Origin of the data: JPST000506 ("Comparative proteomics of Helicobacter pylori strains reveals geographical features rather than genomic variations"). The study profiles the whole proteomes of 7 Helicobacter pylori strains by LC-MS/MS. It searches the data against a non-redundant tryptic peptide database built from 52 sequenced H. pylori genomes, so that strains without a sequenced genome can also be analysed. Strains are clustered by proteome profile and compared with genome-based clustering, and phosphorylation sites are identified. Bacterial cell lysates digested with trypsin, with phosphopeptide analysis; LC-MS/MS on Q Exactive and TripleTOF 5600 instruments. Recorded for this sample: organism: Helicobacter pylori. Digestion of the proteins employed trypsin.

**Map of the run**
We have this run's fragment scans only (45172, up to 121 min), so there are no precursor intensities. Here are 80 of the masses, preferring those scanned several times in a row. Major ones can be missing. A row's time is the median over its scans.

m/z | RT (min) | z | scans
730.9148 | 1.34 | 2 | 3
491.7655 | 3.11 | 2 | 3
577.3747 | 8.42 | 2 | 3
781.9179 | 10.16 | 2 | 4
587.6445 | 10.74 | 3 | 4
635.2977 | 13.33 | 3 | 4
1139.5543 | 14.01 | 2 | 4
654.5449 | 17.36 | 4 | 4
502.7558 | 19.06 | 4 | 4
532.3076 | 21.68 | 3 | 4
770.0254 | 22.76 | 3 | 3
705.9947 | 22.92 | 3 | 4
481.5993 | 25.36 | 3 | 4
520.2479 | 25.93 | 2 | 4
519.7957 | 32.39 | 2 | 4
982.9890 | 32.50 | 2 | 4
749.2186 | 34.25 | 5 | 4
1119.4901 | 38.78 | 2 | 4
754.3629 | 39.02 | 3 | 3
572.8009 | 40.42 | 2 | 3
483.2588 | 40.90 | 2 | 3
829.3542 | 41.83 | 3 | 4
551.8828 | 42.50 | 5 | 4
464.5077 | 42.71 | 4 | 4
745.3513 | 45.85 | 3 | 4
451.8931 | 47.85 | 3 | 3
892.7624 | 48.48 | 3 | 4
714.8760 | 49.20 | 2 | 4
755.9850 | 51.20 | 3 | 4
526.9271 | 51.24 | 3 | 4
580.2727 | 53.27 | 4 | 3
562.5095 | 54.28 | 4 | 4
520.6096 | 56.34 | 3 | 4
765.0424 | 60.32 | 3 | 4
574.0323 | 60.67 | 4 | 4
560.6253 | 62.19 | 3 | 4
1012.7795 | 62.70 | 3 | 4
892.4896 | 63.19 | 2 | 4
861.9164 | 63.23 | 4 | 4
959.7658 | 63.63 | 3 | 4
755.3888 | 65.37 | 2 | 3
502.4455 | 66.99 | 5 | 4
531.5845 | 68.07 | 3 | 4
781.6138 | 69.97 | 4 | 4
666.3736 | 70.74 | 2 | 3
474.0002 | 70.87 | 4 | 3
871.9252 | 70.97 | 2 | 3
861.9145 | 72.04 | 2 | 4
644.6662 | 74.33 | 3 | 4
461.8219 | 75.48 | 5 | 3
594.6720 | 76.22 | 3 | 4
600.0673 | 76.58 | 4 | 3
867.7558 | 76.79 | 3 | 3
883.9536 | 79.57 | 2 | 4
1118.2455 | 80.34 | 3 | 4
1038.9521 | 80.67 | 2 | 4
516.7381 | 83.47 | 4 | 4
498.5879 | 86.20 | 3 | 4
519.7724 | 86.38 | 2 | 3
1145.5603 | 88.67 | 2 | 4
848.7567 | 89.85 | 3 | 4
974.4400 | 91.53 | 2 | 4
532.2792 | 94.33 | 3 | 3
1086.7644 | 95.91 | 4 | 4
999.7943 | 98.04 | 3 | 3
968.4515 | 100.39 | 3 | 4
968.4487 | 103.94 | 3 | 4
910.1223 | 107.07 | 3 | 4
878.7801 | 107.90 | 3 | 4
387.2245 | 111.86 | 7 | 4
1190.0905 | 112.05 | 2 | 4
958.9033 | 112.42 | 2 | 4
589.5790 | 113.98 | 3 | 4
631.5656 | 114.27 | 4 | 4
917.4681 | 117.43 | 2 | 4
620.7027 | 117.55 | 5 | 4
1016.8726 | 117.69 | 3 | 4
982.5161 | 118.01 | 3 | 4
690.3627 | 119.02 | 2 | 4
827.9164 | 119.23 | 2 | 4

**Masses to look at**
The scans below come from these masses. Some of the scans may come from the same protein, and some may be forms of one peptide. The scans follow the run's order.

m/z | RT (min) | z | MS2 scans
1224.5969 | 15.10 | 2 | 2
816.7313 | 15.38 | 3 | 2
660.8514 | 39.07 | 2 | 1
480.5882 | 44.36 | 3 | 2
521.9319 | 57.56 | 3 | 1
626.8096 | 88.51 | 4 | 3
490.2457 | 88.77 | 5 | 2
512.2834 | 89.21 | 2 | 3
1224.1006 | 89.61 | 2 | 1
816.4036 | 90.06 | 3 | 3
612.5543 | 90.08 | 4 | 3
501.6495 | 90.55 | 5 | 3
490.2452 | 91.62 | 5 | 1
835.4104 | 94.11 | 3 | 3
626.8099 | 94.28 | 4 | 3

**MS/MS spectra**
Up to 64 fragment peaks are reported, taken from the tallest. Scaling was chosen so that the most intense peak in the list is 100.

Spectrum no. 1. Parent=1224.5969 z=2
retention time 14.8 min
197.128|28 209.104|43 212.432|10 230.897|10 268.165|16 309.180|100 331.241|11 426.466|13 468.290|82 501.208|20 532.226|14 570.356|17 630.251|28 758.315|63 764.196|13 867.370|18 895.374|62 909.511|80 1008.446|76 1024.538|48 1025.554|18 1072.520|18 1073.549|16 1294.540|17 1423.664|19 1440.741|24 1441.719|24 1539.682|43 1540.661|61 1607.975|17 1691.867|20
Peak labels: 331.241 = y3 +AIK; 468.290 = y4 +H; 909.511 = y8; 1024.538 = y9 +N[Deamidated]; 1440.741 = y13; 501.208 = b4; 630.251 = b5 +E; 758.315 = b6 +Q; 895.374 = b7 +H; 1008.446 = b8 +I; 1539.682 = b13; 1294.540 = b11-NH3; 867.370 = a7; 209.104 = internal-HA; 532.226 = internal-HEQH
Hits:
- AYEHEQHISESIN[Deamidated]NIVDHAIK	strong, 90%
Source protein: Ferritin (BB432_03025, A0A0J8H1R0)

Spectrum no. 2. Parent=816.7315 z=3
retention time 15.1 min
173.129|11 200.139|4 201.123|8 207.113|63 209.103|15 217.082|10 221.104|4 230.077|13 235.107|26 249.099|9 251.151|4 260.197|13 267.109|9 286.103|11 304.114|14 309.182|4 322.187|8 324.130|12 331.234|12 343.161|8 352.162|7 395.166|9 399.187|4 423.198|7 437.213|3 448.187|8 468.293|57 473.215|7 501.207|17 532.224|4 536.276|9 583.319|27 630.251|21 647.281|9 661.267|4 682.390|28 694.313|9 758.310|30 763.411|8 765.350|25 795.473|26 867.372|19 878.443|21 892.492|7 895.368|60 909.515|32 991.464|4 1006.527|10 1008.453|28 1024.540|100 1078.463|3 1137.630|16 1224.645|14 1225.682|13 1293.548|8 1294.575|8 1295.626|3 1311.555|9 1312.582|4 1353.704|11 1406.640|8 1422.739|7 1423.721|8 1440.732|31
Same neutral mass as scan 1, in a different charge state and at about the same time. Shared peaks include scan 1's b6, b7, b8, y3, y4, y8, y9 and y13.
Peak labels: 260.197 = y2 +IK; 331.234 = y3 +A; 468.293 = y4 +H; 583.319 = y5 +D; 682.390 = y6 +V; 795.473 = y7 +I; 909.515 = y8 +N; 1024.540 = y9 +N[Deamidated]; 1137.630 = y10 +I; 1353.704 = y12 +ES; 1440.732 = y13 +S; 235.107 = b2 +AY; 501.207 = b4 +EH; 630.251 = b5 +E; 758.310 = b6 +Q; 895.368 = b7 +H; 448.187 = b7++; 1008.453 = b8 +I; 1311.555 = b11 +SES; 892.492 = y8-NH3; 1006.527 = y9-H2O; 1078.463 = b9-NH3; 1293.548 = b11-H2O; 647.281 = b11-H2O++; 1406.640 = b12-H2O; 207.113 = a2; 473.215 = a4; 867.372 = a7; 173.129 = internal-IS-CO; 201.123 = internal-IS; 209.103 = internal-HA; 217.082 = internal-SE; 230.077 = internal-N[Deamidated]N; 249.099 = internal-EH-H2O; 251.151 = internal-HI; 267.109 = internal-EH; 286.103 = internal-SES-H2O; 304.114 = internal-SES; 322.187 = internal-HAI; 324.130 = internal-DHA; 343.161 = internal-IN[Deamidated]N; 352.162 = internal-VDH; 395.166 = internal-HEQ; 423.198 = internal-VDHA; 437.213 = internal-DHAI; 532.224 = internal-HEQH
Hits:
- AYEHEQHISESIN[Deamidated]NIVDHAIK	very strong, 98%
Source protein: Ferritin (BB432_03025, A0A0J8H1R0)

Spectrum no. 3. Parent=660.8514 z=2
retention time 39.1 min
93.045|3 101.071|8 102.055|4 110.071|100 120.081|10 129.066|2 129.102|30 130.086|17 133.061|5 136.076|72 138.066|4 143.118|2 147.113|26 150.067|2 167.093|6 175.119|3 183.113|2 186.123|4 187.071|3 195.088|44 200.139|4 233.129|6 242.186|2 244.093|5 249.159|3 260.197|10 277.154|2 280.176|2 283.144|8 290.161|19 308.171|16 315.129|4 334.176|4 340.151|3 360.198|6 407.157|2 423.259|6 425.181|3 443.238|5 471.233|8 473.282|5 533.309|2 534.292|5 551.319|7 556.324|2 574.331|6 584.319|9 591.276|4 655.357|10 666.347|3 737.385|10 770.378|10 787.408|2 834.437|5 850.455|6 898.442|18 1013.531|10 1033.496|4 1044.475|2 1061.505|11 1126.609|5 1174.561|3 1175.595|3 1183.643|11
Peak labels: 147.113 = y1 +K; 260.197 = y2 +I; 423.259 = y3 +Y; 551.319 = y4 +Q; 666.347 = y5 +D; 737.385 = y6 +A; 1013.531 = y8 +YL; 1126.609 = y9 +L; 1183.643 = y10 +G; 195.088 = b2 +HG; 308.171 = b3 +L; 471.233 = b4 +Y; 584.319 = b5 +L; 655.357 = b6 +A; 770.378 = b7 +D; 898.442 = b8 +Q; 1061.505 = b9 +Y; 129.102 = y1-H2O; 130.086 = y1-NH3; 242.186 = y2-H2O; 533.309 = y4-H2O; 534.292 = y4-NH3; 290.161 = b3-H2O; 1044.475 = b9-NH3; 167.093 = a2; 280.176 = a3; 443.238 = a4; 556.324 = a5; 187.071 = internal-AD; 244.093 = internal-DQ; 249.159 = internal-LY-CO; 277.154 = internal-LY; 315.129 = internal-ADQ; 334.176 = internal-GLY; 407.157 = internal-DQY; 101.071 = imm Q; 110.071 = imm H; 136.076 = imm Y
Hits:
- HGLYLADQYIK	very strong, 99%
Source protein: Ferritin (BB432_03025, A0A0J8H1R0)

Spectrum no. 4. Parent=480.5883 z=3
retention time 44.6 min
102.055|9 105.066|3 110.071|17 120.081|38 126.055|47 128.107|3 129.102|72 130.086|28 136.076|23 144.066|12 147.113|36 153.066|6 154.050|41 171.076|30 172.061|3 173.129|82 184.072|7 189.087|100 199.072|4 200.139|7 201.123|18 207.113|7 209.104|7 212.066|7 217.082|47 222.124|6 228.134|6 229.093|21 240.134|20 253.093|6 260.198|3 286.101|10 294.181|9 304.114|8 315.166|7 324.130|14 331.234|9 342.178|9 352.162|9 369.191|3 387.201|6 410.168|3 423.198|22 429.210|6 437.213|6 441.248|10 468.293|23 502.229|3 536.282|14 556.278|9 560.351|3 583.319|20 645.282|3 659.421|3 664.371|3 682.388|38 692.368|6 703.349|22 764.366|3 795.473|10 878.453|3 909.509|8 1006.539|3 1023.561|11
Relative to scan 2, the neutral mass is about 1008.43 Da lighter. Recurring here: that scan's y2, y3, y4, y5, y6, y7 and y8.
Peak labels: 147.113 = y1 +K; 260.198 = y2 +I; 331.234 = y3 +A; 468.293 = y4 +H; 583.319 = y5 +D; 682.388 = y6 +V; 795.473 = y7 +I; 909.509 = y8 +N; 1023.561 = y9 +N; 217.082 = b2 +SE; 304.114 = b3 +S; 645.282 = b6 +INN; 129.102 = y1-H2O; 130.086 = y1-NH3; 1006.539 = y9-NH3; 199.072 = b2-H2O; 286.101 = b3-H2O; 189.087 = a2; 315.166 = internal-SIN; 324.130 = internal-DHA; 342.178 = internal-INN; 352.162 = internal-VDH; 423.198 = internal-VDHA; 429.210 = internal-SINN; 437.213 = internal-DHAI; 441.248 = internal-NNIV; 102.055 = imm E; 110.071 = imm H
Hits:
- SESINNIVDHAIK	very strong, 99%
Source protein: Ferritin (BB432_03025, A0A0J8H1R0)

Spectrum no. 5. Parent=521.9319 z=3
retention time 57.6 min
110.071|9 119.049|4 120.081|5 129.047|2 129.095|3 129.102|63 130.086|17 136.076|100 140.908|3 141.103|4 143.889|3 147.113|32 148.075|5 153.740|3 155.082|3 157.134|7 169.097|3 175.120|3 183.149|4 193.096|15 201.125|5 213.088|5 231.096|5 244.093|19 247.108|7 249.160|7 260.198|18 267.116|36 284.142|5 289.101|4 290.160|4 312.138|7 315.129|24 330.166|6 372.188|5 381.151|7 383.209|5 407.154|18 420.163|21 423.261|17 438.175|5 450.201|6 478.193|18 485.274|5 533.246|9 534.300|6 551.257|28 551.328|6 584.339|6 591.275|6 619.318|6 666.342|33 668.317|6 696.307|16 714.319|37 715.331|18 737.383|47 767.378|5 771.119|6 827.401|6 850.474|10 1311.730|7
Relative to scan 3, this peptide measures about 243.09 Da heavier. Shared peaks include that scan's y1, y2, y3, y4, y5 and y6. Shifted by that mass: scan 3's b2 to 438.175 (b4 here), b3 to 551.257 (b5 here), b4 to 714.319 (b6 here), b5 to 827.401 (b7 here).
Peak labels: 147.113 = y1 +K; 260.198 = y2 +I; 423.261 = y3 +Y; 551.328 = y4 +Q; 666.342 = y5 +D; 737.383 = y6 +A; 850.474 = y7 +L; 244.093 = b2 +EN; 381.151 = b3 +H; 438.175 = b4 +G; 551.257 = b5 +L; 714.319 = b6 +Y; 827.401 = b7 +L; 129.102 = y1-H2O; 130.086 = y1-NH3; 534.300 = y4-NH3; 420.163 = b4-H2O; 533.246 = b5-H2O; 696.307 = b6-H2O; 315.129 = internal-ADQ; 407.154 = internal-DQY; 478.193 = internal-ADQY; 110.071 = imm H; 136.076 = imm Y
Hits:
- ENHGLYLADQYIK	very strong, 99%
Source protein: Ferritin (BB432_03025, A0A0J8H1R0)

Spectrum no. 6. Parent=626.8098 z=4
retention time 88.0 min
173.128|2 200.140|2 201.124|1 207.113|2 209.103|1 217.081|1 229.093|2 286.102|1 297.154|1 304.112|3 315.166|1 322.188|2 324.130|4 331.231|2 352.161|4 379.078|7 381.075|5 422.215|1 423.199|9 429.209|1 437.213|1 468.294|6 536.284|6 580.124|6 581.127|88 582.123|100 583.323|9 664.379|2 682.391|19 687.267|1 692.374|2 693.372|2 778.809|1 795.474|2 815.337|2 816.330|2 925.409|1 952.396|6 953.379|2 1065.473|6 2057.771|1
Peak labels: 331.231 = y3 +AIK; 468.294 = y4 +H; 583.323 = y5 +D; 682.391 = y6 +V; 795.474 = y7 +I; 687.267 = b5; 815.337 = b6 +Q; 952.396 = b7 +H; 1065.473 = b8 +I; 664.379 = y6-H2O
Hits:
- [Carbamidomethyl]-AYEHEQHISESINNIVDHAIK	very weak, 25%
- AYEH[Carbamidomethyl]EQHISESINNIVDHAIK	very weak, 10%
- another sequence or form	moderate, 65%
Source protein: Ferritin (BB432_03025, A0A0J8H1R0), if the peptide is right

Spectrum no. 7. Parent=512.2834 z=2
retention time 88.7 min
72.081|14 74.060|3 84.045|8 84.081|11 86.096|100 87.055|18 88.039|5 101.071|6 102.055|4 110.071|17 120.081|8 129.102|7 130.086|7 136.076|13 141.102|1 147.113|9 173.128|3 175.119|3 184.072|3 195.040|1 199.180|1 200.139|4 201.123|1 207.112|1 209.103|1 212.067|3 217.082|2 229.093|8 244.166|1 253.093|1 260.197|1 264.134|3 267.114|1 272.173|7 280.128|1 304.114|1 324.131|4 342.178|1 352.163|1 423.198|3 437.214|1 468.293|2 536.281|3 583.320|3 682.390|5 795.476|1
Relative to scan 4, the neutral mass is about 416.19 Da lighter. The peaks in common include that scan's y1, y2, y4, y5, y6 and y7. Shifted by that mass: scan 4's b6 to 229.093 (b2 here).
Peak labels: 147.113 = y1 +K; 260.197 = y2 +I; 468.293 = y4 +HA; 583.320 = y5 +D; 682.390 = y6 +V; 795.476 = y7 +I; 229.093 = b2 +NN; 342.178 = b3 +I; 129.102 = y1-H2O; 130.086 = y1-NH3; 212.067 = b2-NH3; 87.055 = a1; 209.103 = internal-HA; 253.093 = internal-DH; 324.131 = internal-DHA; 352.163 = internal-VDH; 423.198 = internal-VDHA; 437.214 = internal-DHAI; 72.081 = imm V; 84.081 = imm K-NH3; 86.096 = imm L/I; 88.039 = imm D; 110.071 = imm H
Hits:
- NNIVDHAIK	very strong, 99%
Source protein: Ferritin (BB432_03025, A0A0J8H1R0)

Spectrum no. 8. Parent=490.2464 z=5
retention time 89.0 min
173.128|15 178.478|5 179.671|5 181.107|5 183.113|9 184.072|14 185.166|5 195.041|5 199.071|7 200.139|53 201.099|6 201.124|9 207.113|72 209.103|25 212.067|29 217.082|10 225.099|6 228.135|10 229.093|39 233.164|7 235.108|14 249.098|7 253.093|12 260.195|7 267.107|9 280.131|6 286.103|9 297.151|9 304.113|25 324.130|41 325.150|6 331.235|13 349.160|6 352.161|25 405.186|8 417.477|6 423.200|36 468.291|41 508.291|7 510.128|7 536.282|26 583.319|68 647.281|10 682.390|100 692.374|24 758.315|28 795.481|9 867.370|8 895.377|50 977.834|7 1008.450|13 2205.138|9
Relative to scan 2, this peptide measures about 0.98 Da lighter. The peaks in common include that scan's b7, b8, y2, y3, y4, y5, y6 and y7.
Peak labels: 260.195 = y2 +IK; 331.235 = y3 +A; 468.291 = y4 +H; 583.319 = y5 +D; 682.390 = y6 +V; 228.135 = y6+++; 795.481 = y7 +I; 235.108 = b2 +AY; 758.315 = b6; 895.377 = b7 +H; 1008.450 = b8 +I; 647.281 = b11-H2O++; 207.113 = a2; 173.128 = internal-IS-CO; 181.107 = internal-HA-CO; 183.113 = internal-IS-H2O; 199.071 = internal-SE-H2O; 201.099 = internal-NN-CO; 201.124 = internal-IS; 209.103 = internal-HA; 217.082 = internal-SE; 225.099 = internal-DH-CO; 229.093 = internal-NN; 249.098 = internal-EH-H2O; 253.093 = internal-DH; 267.107 = internal-EH; 286.103 = internal-SES-H2O; 304.113 = internal-SES; 324.130 = internal-DHA; 352.161 = internal-VDH; 423.200 = internal-VDHA
Hits:
- AYEHEQHISESINNIVDHAIK	very strong, 99%
Source protein: Ferritin (BB432_03025, A0A0J8H1R0)

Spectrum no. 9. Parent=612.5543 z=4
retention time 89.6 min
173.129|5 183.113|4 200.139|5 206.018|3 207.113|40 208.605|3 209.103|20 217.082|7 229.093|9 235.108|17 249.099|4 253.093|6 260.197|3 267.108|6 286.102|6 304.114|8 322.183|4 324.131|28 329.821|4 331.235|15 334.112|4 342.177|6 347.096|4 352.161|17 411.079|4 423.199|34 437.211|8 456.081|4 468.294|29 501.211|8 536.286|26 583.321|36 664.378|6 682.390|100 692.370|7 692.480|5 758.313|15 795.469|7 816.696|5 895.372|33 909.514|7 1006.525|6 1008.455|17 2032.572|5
The same neutral mass as scan 8, at another charge. Recurring here: that scan's b7, b8, y2, y3, y4, y5, y6 and y7.
Peak labels: 260.197 = y2 +IK; 331.235 = y3 +A; 468.294 = y4 +H; 583.321 = y5 +D; 682.390 = y6 +V; 795.469 = y7 +I; 909.514 = y8 +N; 235.108 = b2 +AY; 501.211 = b4 +EH; 758.313 = b6 +EQ; 895.372 = b7 +H; 1008.455 = b8 +I; 664.378 = y6-H2O; 1006.525 = y9-NH3; 207.113 = a2; 209.103 = internal-HA; 217.082 = internal-SE; 229.093 = internal-NN; 249.099 = internal-EH-H2O; 253.093 = internal-DH; 267.108 = internal-EH; 286.102 = internal-SES-H2O; 304.114 = internal-SES; 324.131 = internal-DHA; 342.177 = internal-INN; 352.161 = internal-VDH; 423.199 = internal-VDHA
Hits:
- AYEHEQHISESINNIVDHAIK	very strong, 99%
Source protein: Ferritin (BB432_03025, A0A0J8H1R0)

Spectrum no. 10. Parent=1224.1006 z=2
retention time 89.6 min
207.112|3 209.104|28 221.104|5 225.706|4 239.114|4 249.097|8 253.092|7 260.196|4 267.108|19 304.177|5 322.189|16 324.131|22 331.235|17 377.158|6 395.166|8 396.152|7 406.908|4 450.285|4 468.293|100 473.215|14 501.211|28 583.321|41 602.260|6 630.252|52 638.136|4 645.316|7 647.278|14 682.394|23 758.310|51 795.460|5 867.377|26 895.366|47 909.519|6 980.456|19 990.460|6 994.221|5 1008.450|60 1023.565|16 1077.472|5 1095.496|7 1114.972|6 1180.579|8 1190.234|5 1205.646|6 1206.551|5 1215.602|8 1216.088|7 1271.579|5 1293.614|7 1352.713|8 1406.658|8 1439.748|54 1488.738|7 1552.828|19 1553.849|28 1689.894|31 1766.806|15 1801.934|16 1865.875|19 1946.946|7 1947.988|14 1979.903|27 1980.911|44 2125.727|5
The same neutral mass as scan 9, at another charge and at about the same time. Shared peaks include that scan's b8, y2, y3, y4, y5, y6, y7 and y8.
Peak labels: 260.196 = y2 +IK; 331.235 = y3 +A; 468.293 = y4 +H; 583.321 = y5 +D; 682.394 = y6 +V; 795.460 = y7 +I; 909.519 = y8 +N; 1023.565 = y9 +N; 1352.713 = y12 +ESI; 1439.748 = y13 +S; 1552.828 = y14 +I; 1689.894 = y15 +H; 501.211 = b4; 630.252 = b5 +E; 758.310 = b6 +Q; 895.366 = b7 +H; 1008.450 = b8 +I; 1095.496 = b9 +S; 1979.903 = b17; 990.460 = b17++; 450.285 = y4-H2O; 1205.646 = y11-H2O; 1077.472 = b9-H2O; 647.278 = b11-H2O++; 1406.658 = b12-H2O; 207.112 = a2; 473.215 = a4; 602.260 = a5; 867.377 = a7; 980.456 = a8; 1215.602 = prec-NH3++; 209.104 = internal-HA; 239.114 = internal-EH-CO; 249.097 = internal-EH-H2O; 253.092 = internal-DH; 267.108 = internal-EH; 322.189 = internal-HAI; 324.131 = internal-DHA; 377.158 = internal-HEQ-H2O; 395.166 = internal-HEQ; 396.152 = internal-EHE; 1980.911 = b17 13C
Hits:
- AYEHEQHISESINNIVDHAIK	very strong, 99%
Source protein: Ferritin (BB432_03025, A0A0J8H1R0)

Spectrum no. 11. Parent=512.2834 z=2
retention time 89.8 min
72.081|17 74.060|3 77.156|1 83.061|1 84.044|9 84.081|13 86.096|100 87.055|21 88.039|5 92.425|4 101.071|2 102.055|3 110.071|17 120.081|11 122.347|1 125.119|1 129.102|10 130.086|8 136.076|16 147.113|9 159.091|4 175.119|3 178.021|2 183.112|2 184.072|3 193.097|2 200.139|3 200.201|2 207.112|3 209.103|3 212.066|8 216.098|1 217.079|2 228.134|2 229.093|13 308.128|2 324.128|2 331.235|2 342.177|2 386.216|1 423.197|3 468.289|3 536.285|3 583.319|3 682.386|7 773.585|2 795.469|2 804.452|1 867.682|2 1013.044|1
Same precursor as scan 7. The peaks in common include that scan's b2, b3, y1, y4, y5, y6 and y7.
Peak labels: 147.113 = y1 +K; 331.235 = y3 +AI; 468.289 = y4 +H; 583.319 = y5 +D; 682.386 = y6 +V; 795.469 = y7 +I; 229.093 = b2 +NN; 342.177 = b3 +I; 129.102 = y1-H2O; 130.086 = y1-NH3; 212.066 = b2-NH3; 87.055 = a1; 200.139 = internal-NI-CO; 209.103 = internal-HA; 228.134 = internal-NI; 324.128 = internal-DHA; 423.197 = internal-VDHA; 72.081 = imm V; 84.081 = imm K-NH3; 86.096 = imm L/I; 88.039 = imm D; 110.071 = imm H
Hits:
- NNIVDHAIK	very strong, 99%
Source protein: Ferritin (BB432_03025, A0A0J8H1R0)

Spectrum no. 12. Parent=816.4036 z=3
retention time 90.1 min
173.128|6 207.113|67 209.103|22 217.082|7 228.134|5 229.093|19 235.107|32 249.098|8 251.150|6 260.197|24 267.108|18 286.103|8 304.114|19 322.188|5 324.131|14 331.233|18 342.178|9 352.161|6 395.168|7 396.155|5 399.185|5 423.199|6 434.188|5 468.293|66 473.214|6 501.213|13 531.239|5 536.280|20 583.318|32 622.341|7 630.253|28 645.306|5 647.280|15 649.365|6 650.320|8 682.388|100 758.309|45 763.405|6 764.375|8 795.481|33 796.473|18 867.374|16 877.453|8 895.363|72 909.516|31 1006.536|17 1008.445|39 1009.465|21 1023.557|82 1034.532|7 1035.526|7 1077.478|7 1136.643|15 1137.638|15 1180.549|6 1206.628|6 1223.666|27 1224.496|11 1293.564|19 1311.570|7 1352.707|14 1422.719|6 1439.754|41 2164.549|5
The same neutral mass as scan 9, in a different charge state and at about the same time. Shared peaks include that scan's b8, y2, y3, y4, y5, y6, y7 and y8.
Peak labels: 260.197 = y2 +IK; 331.233 = y3 +A; 468.293 = y4 +H; 583.318 = y5 +D; 682.388 = y6 +V; 795.481 = y7 +I; 909.516 = y8 +N; 1023.557 = y9 +N; 1136.643 = y10 +I; 1223.666 = y11 +S; 1352.707 = y12 +E; 1439.754 = y13 +S; 235.107 = b2 +AY; 501.213 = b4 +EH; 630.253 = b5 +E; 758.309 = b6 +Q; 895.363 = b7 +H; 1008.445 = b8 +I; 1311.570 = b11 +SES; 1006.536 = y9-NH3; 1206.628 = y11-NH3; 1422.719 = y13-NH3; 1077.478 = b9-H2O; 1293.564 = b11-H2O; 647.280 = b11-H2O++; 207.113 = a2; 473.214 = a4; 867.374 = a7; 209.103 = internal-HA; 217.082 = internal-SE; 228.134 = internal-IN; 229.093 = internal-NN; 249.098 = internal-EH-H2O; 251.150 = internal-HI; 267.108 = internal-EH; 286.103 = internal-SES-H2O; 304.114 = internal-SES; 322.188 = internal-HAI; 324.131 = internal-DHA; 342.178 = internal-INN; 352.161 = internal-VDH; 395.168 = internal-HEQ; 423.199 = internal-VDHA; 1137.638 = y10 13C
Hits:
- AYEHEQHISESINNIVDHAIK	very strong, 99%
Source protein: Ferritin (BB432_03025, A0A0J8H1R0)

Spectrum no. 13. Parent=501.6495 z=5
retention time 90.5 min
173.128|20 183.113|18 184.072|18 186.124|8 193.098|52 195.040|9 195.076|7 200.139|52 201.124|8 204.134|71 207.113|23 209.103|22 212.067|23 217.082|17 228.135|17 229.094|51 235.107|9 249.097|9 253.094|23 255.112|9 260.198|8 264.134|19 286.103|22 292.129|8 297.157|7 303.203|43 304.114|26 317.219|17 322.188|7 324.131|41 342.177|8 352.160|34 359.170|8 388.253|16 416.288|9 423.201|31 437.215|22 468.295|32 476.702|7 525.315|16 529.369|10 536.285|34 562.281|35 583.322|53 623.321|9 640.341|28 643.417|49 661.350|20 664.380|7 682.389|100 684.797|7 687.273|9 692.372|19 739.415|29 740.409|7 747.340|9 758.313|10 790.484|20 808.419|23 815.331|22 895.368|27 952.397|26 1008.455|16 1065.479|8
Peak labels: 260.198 = y2 +IK; 468.295 = y4 +HA; 583.322 = y5 +D; 682.389 = y6 +V; 228.135 = y6+++; 292.129 = b2 +[Carbamidomethyl]-AY; 687.273 = b5 +EHE; 815.331 = b6 +Q; 952.397 = b7 +H; 476.702 = b7++; 1065.479 = b8 +I; 684.797 = b11++ +SES; 664.380 = y6-H2O; 264.134 = a2; 286.103 = internal-SES-H2O; 304.114 = internal-SES; 322.188 = internal-HAI; 324.131 = internal-DHA; 342.177 = internal-INN; 352.160 = internal-VDH; 423.201 = internal-VDHA; 437.215 = internal-DHAI
Hits:
- [Carbamidomethyl]-AYEHEQHISESINNIVDHAIK	very weak, 30%
- AYEH[Carbamidomethyl]EQHISESINNIVDHAIK	very weak, 20%
- AYEHE[Carbamidomethyl]QHISESINNIVDHAIK	very weak, 5%
- AYE[Carbamidomethyl]HEQHISESINNIVDHAIK	very weak, 5%
- another sequence or form	weak, 40%
Source protein: Ferritin (BB432_03025, A0A0J8H1R0), if the peptide is right

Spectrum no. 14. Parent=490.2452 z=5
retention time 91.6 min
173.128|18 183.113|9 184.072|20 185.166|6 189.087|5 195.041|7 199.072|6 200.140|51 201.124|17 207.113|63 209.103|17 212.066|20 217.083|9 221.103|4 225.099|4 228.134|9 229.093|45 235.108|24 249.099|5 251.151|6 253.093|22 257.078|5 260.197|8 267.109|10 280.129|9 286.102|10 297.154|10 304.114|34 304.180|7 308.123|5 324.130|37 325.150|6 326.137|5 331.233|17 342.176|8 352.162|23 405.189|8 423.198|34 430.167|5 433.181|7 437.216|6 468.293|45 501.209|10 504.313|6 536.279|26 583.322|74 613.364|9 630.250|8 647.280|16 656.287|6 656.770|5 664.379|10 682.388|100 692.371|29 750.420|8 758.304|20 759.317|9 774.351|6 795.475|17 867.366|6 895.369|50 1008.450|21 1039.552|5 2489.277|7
The same neutral mass as scan 12, in a different charge state, but 2 min later. The peaks in common include scan 12's b7, b8, y2, y3, y4, y5, y6 and y7.
Peak labels: 260.197 = y2 +IK; 331.233 = y3 +A; 468.293 = y4 +H; 583.322 = y5 +D; 682.388 = y6 +V; 228.134 = y6+++; 795.475 = y7 +I; 235.108 = b2 +AY; 501.209 = b4 +EH; 630.250 = b5 +E; 758.304 = b6 +Q; 895.369 = b7 +H; 1008.450 = b8 +I; 656.287 = b11++ +SES; 664.379 = y6-H2O; 647.280 = b11-H2O++; 207.113 = a2; 173.128 = internal-IS-CO; 183.113 = internal-IS-H2O; 189.087 = internal-SE-CO; 199.072 = internal-SE-H2O; 201.124 = internal-IS; 209.103 = internal-HA; 217.083 = internal-SE; 225.099 = internal-DH-CO; 229.093 = internal-NN; 249.099 = internal-EH-H2O; 251.151 = internal-HI; 253.093 = internal-DH; 267.109 = internal-EH; 286.102 = internal-SES-H2O; 304.114 = internal-SES; 324.130 = internal-DHA; 342.176 = internal-INN; 352.162 = internal-VDH; 423.198 = internal-VDHA; 437.216 = internal-DHAI
Hits:
- AYEHEQHISESINNIVDHAIK	very strong, 99%
Source protein: Ferritin (BB432_03025, A0A0J8H1R0)

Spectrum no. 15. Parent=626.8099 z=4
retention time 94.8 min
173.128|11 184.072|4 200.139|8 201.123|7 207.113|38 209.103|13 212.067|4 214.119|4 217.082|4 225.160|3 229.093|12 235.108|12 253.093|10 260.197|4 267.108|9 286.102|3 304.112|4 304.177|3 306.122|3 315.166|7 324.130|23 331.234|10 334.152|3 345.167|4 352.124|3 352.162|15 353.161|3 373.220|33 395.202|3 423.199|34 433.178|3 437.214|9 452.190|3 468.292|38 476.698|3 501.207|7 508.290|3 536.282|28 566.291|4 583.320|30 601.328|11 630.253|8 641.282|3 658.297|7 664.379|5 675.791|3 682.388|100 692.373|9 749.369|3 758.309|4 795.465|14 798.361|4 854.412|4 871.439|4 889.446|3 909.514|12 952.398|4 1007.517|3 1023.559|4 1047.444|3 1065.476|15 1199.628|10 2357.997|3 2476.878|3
Relative to scan 8, the neutral mass is about 57.01 Da heavier. Shared peaks include that scan's b2, b6, y2, y3, y4, y5, y6 and y7. Moved by the same mass: scan 8's b7 to 952.398, b8 to 1065.476.
Peak labels: 260.197 = y2 +IK; 331.234 = y3 +A; 468.292 = y4 +H; 583.320 = y5 +D; 682.388 = y6 +V; 795.465 = y7 +I; 909.514 = y8 +N; 1023.559 = y9 +N; 235.108 = b2 +AY; 501.207 = b4 +EH; 630.253 = b5 +E; 758.309 = b6 +Q; 952.398 = b7 +H[Carbamidomethyl]; 476.698 = b7++; 1065.476 = b8 +I; 641.282 = b10++ +SE; 798.361 = b13++ +SIN; 566.291 = y5-NH3; 664.379 = y6-H2O; 675.791 = b11-H2O++; 207.113 = a2; 173.128 = internal-IS-CO; 201.123 = internal-IS; 209.103 = internal-HA; 217.082 = internal-SE; 229.093 = internal-NN; 253.093 = internal-DH; 267.108 = internal-EH; 286.102 = internal-SES-H2O; 304.112 = internal-SES; 315.166 = internal-SIN; 324.130 = internal-DHA; 352.162 = internal-VDH; 395.202 = internal-H[Carbamidomethyl]IS; 423.199 = internal-VDHA; 437.214 = internal-DHAI; 452.190 = internal-EQH[Carbamidomethyl]
Hits:
- AYEHEQH[Carbamidomethyl]ISESINNIVDHAIK	strong, 90%
Source protein: Ferritin (BB432_03025, A0A0J8H1R0)

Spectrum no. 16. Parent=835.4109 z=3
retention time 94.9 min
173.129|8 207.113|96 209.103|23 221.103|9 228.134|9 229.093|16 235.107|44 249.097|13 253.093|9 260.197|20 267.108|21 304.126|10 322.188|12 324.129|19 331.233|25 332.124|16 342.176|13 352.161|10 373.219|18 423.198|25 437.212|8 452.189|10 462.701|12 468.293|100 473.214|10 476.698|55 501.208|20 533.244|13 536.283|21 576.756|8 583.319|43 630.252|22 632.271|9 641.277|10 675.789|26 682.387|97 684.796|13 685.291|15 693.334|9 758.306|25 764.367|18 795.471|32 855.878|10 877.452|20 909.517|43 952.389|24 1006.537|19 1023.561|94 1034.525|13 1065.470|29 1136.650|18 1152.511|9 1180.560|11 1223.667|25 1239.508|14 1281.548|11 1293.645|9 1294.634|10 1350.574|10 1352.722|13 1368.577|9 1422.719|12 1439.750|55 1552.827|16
The same neutral mass as scan 15, at another charge and at about the same time. Recurring here: that scan's y2, y3, y4, y5, y6, y7, y8 and y9.
Peak labels: 260.197 = y2 +IK; 331.233 = y3 +A; 468.293 = y4 +H; 583.319 = y5 +D; 682.387 = y6 +V; 795.471 = y7 +I; 909.517 = y8 +N; 1023.561 = y9 +N; 1136.650 = y10 +I; 1223.667 = y11 +S; 1352.722 = y12 +E; 1439.750 = y13 +S; 1552.827 = y14 +I; 235.107 = b2 +AY; 501.208 = b4 +EH; 630.252 = b5 +E; 758.306 = b6 +Q; 952.389 = b7 +H[Carbamidomethyl]; 476.698 = b7++; 1065.470 = b8 +I; 533.244 = b8++; 1152.511 = b9 +S; 576.756 = b9++; 1281.548 = b10 +E; 641.277 = b10++; 1368.577 = b11 +S; 684.796 = b11++; 1006.537 = y9-NH3; 1422.719 = y13-NH3; 632.271 = b10-H2O++; 1350.574 = b11-H2O; 675.789 = b11-H2O++; 207.113 = a2; 473.214 = a4; 209.103 = internal-HA; 228.134 = internal-IN; 229.093 = internal-NN; 249.097 = internal-EH-H2O; 253.093 = internal-DH; 267.108 = internal-EH; 322.188 = internal-HAI; 324.129 = internal-DHA; 342.176 = internal-INN; 352.161 = internal-VDH; 423.198 = internal-VDHA; 437.212 = internal-DHAI; 452.189 = internal-EQH[Carbamidomethyl]; 685.291 = b11++ 13C
Hits:
- AYEHEQH[Carbamidomethyl]ISESINNIVDHAIK	strong, 90%
Source protein: Ferritin (BB432_03025, A0A0J8H1R0)

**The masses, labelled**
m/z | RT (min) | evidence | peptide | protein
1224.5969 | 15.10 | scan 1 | AYEHEQHISESIN[Deamidated]NIVDHAIK | Ferritin (A0A0J8H1R0)
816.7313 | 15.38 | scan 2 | AYEHEQHISESIN[Deamidated]NIVDHAIK | Ferritin (A0A0J8H1R0)
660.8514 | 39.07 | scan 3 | HGLYLADQYIK | Ferritin (A0A0J8H1R0)
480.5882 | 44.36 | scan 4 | SESINNIVDHAIK | Ferritin (A0A0J8H1R0)
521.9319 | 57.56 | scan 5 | ENHGLYLADQYIK | Ferritin (A0A0J8H1R0)
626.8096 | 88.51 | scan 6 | [Carbamidomethyl]-AYEHEQHISESINNIVDHAIK (only a guess) | Ferritin (A0A0J8H1R0), if the peptide is right
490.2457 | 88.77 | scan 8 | AYEHEQHISESINNIVDHAIK | Ferritin (A0A0J8H1R0)
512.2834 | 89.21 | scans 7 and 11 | NNIVDHAIK | Ferritin (A0A0J8H1R0)
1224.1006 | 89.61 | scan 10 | AYEHEQHISESINNIVDHAIK | Ferritin (A0A0J8H1R0)
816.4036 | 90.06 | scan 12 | AYEHEQHISESINNIVDHAIK | Ferritin (A0A0J8H1R0)
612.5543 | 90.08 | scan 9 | AYEHEQHISESINNIVDHAIK | Ferritin (A0A0J8H1R0)
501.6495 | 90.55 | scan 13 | [Carbamidomethyl]-AYEHEQHISESINNIVDHAIK (only a guess) | Ferritin (A0A0J8H1R0), if the peptide is right
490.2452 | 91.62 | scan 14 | AYEHEQHISESINNIVDHAIK | Ferritin (A0A0J8H1R0)
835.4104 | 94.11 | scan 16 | AYEHEQH[Carbamidomethyl]ISESINNIVDHAIK | Ferritin (A0A0J8H1R0)
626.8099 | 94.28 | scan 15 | AYEHEQH[Carbamidomethyl]ISESINNIVDHAIK | Ferritin (A0A0J8H1R0)

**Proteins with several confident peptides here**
- Scans 1, 2, 3, 4, 5, 7, 8, 9, 10, 11, 12, 14, 15 and 16: 5 peptides of Ferritin (BB432_03025, A0A0J8H1R0). These scans cover residues 90-110 and 147-159 of its 167 residues. Scans 6 and 13 may belong here too.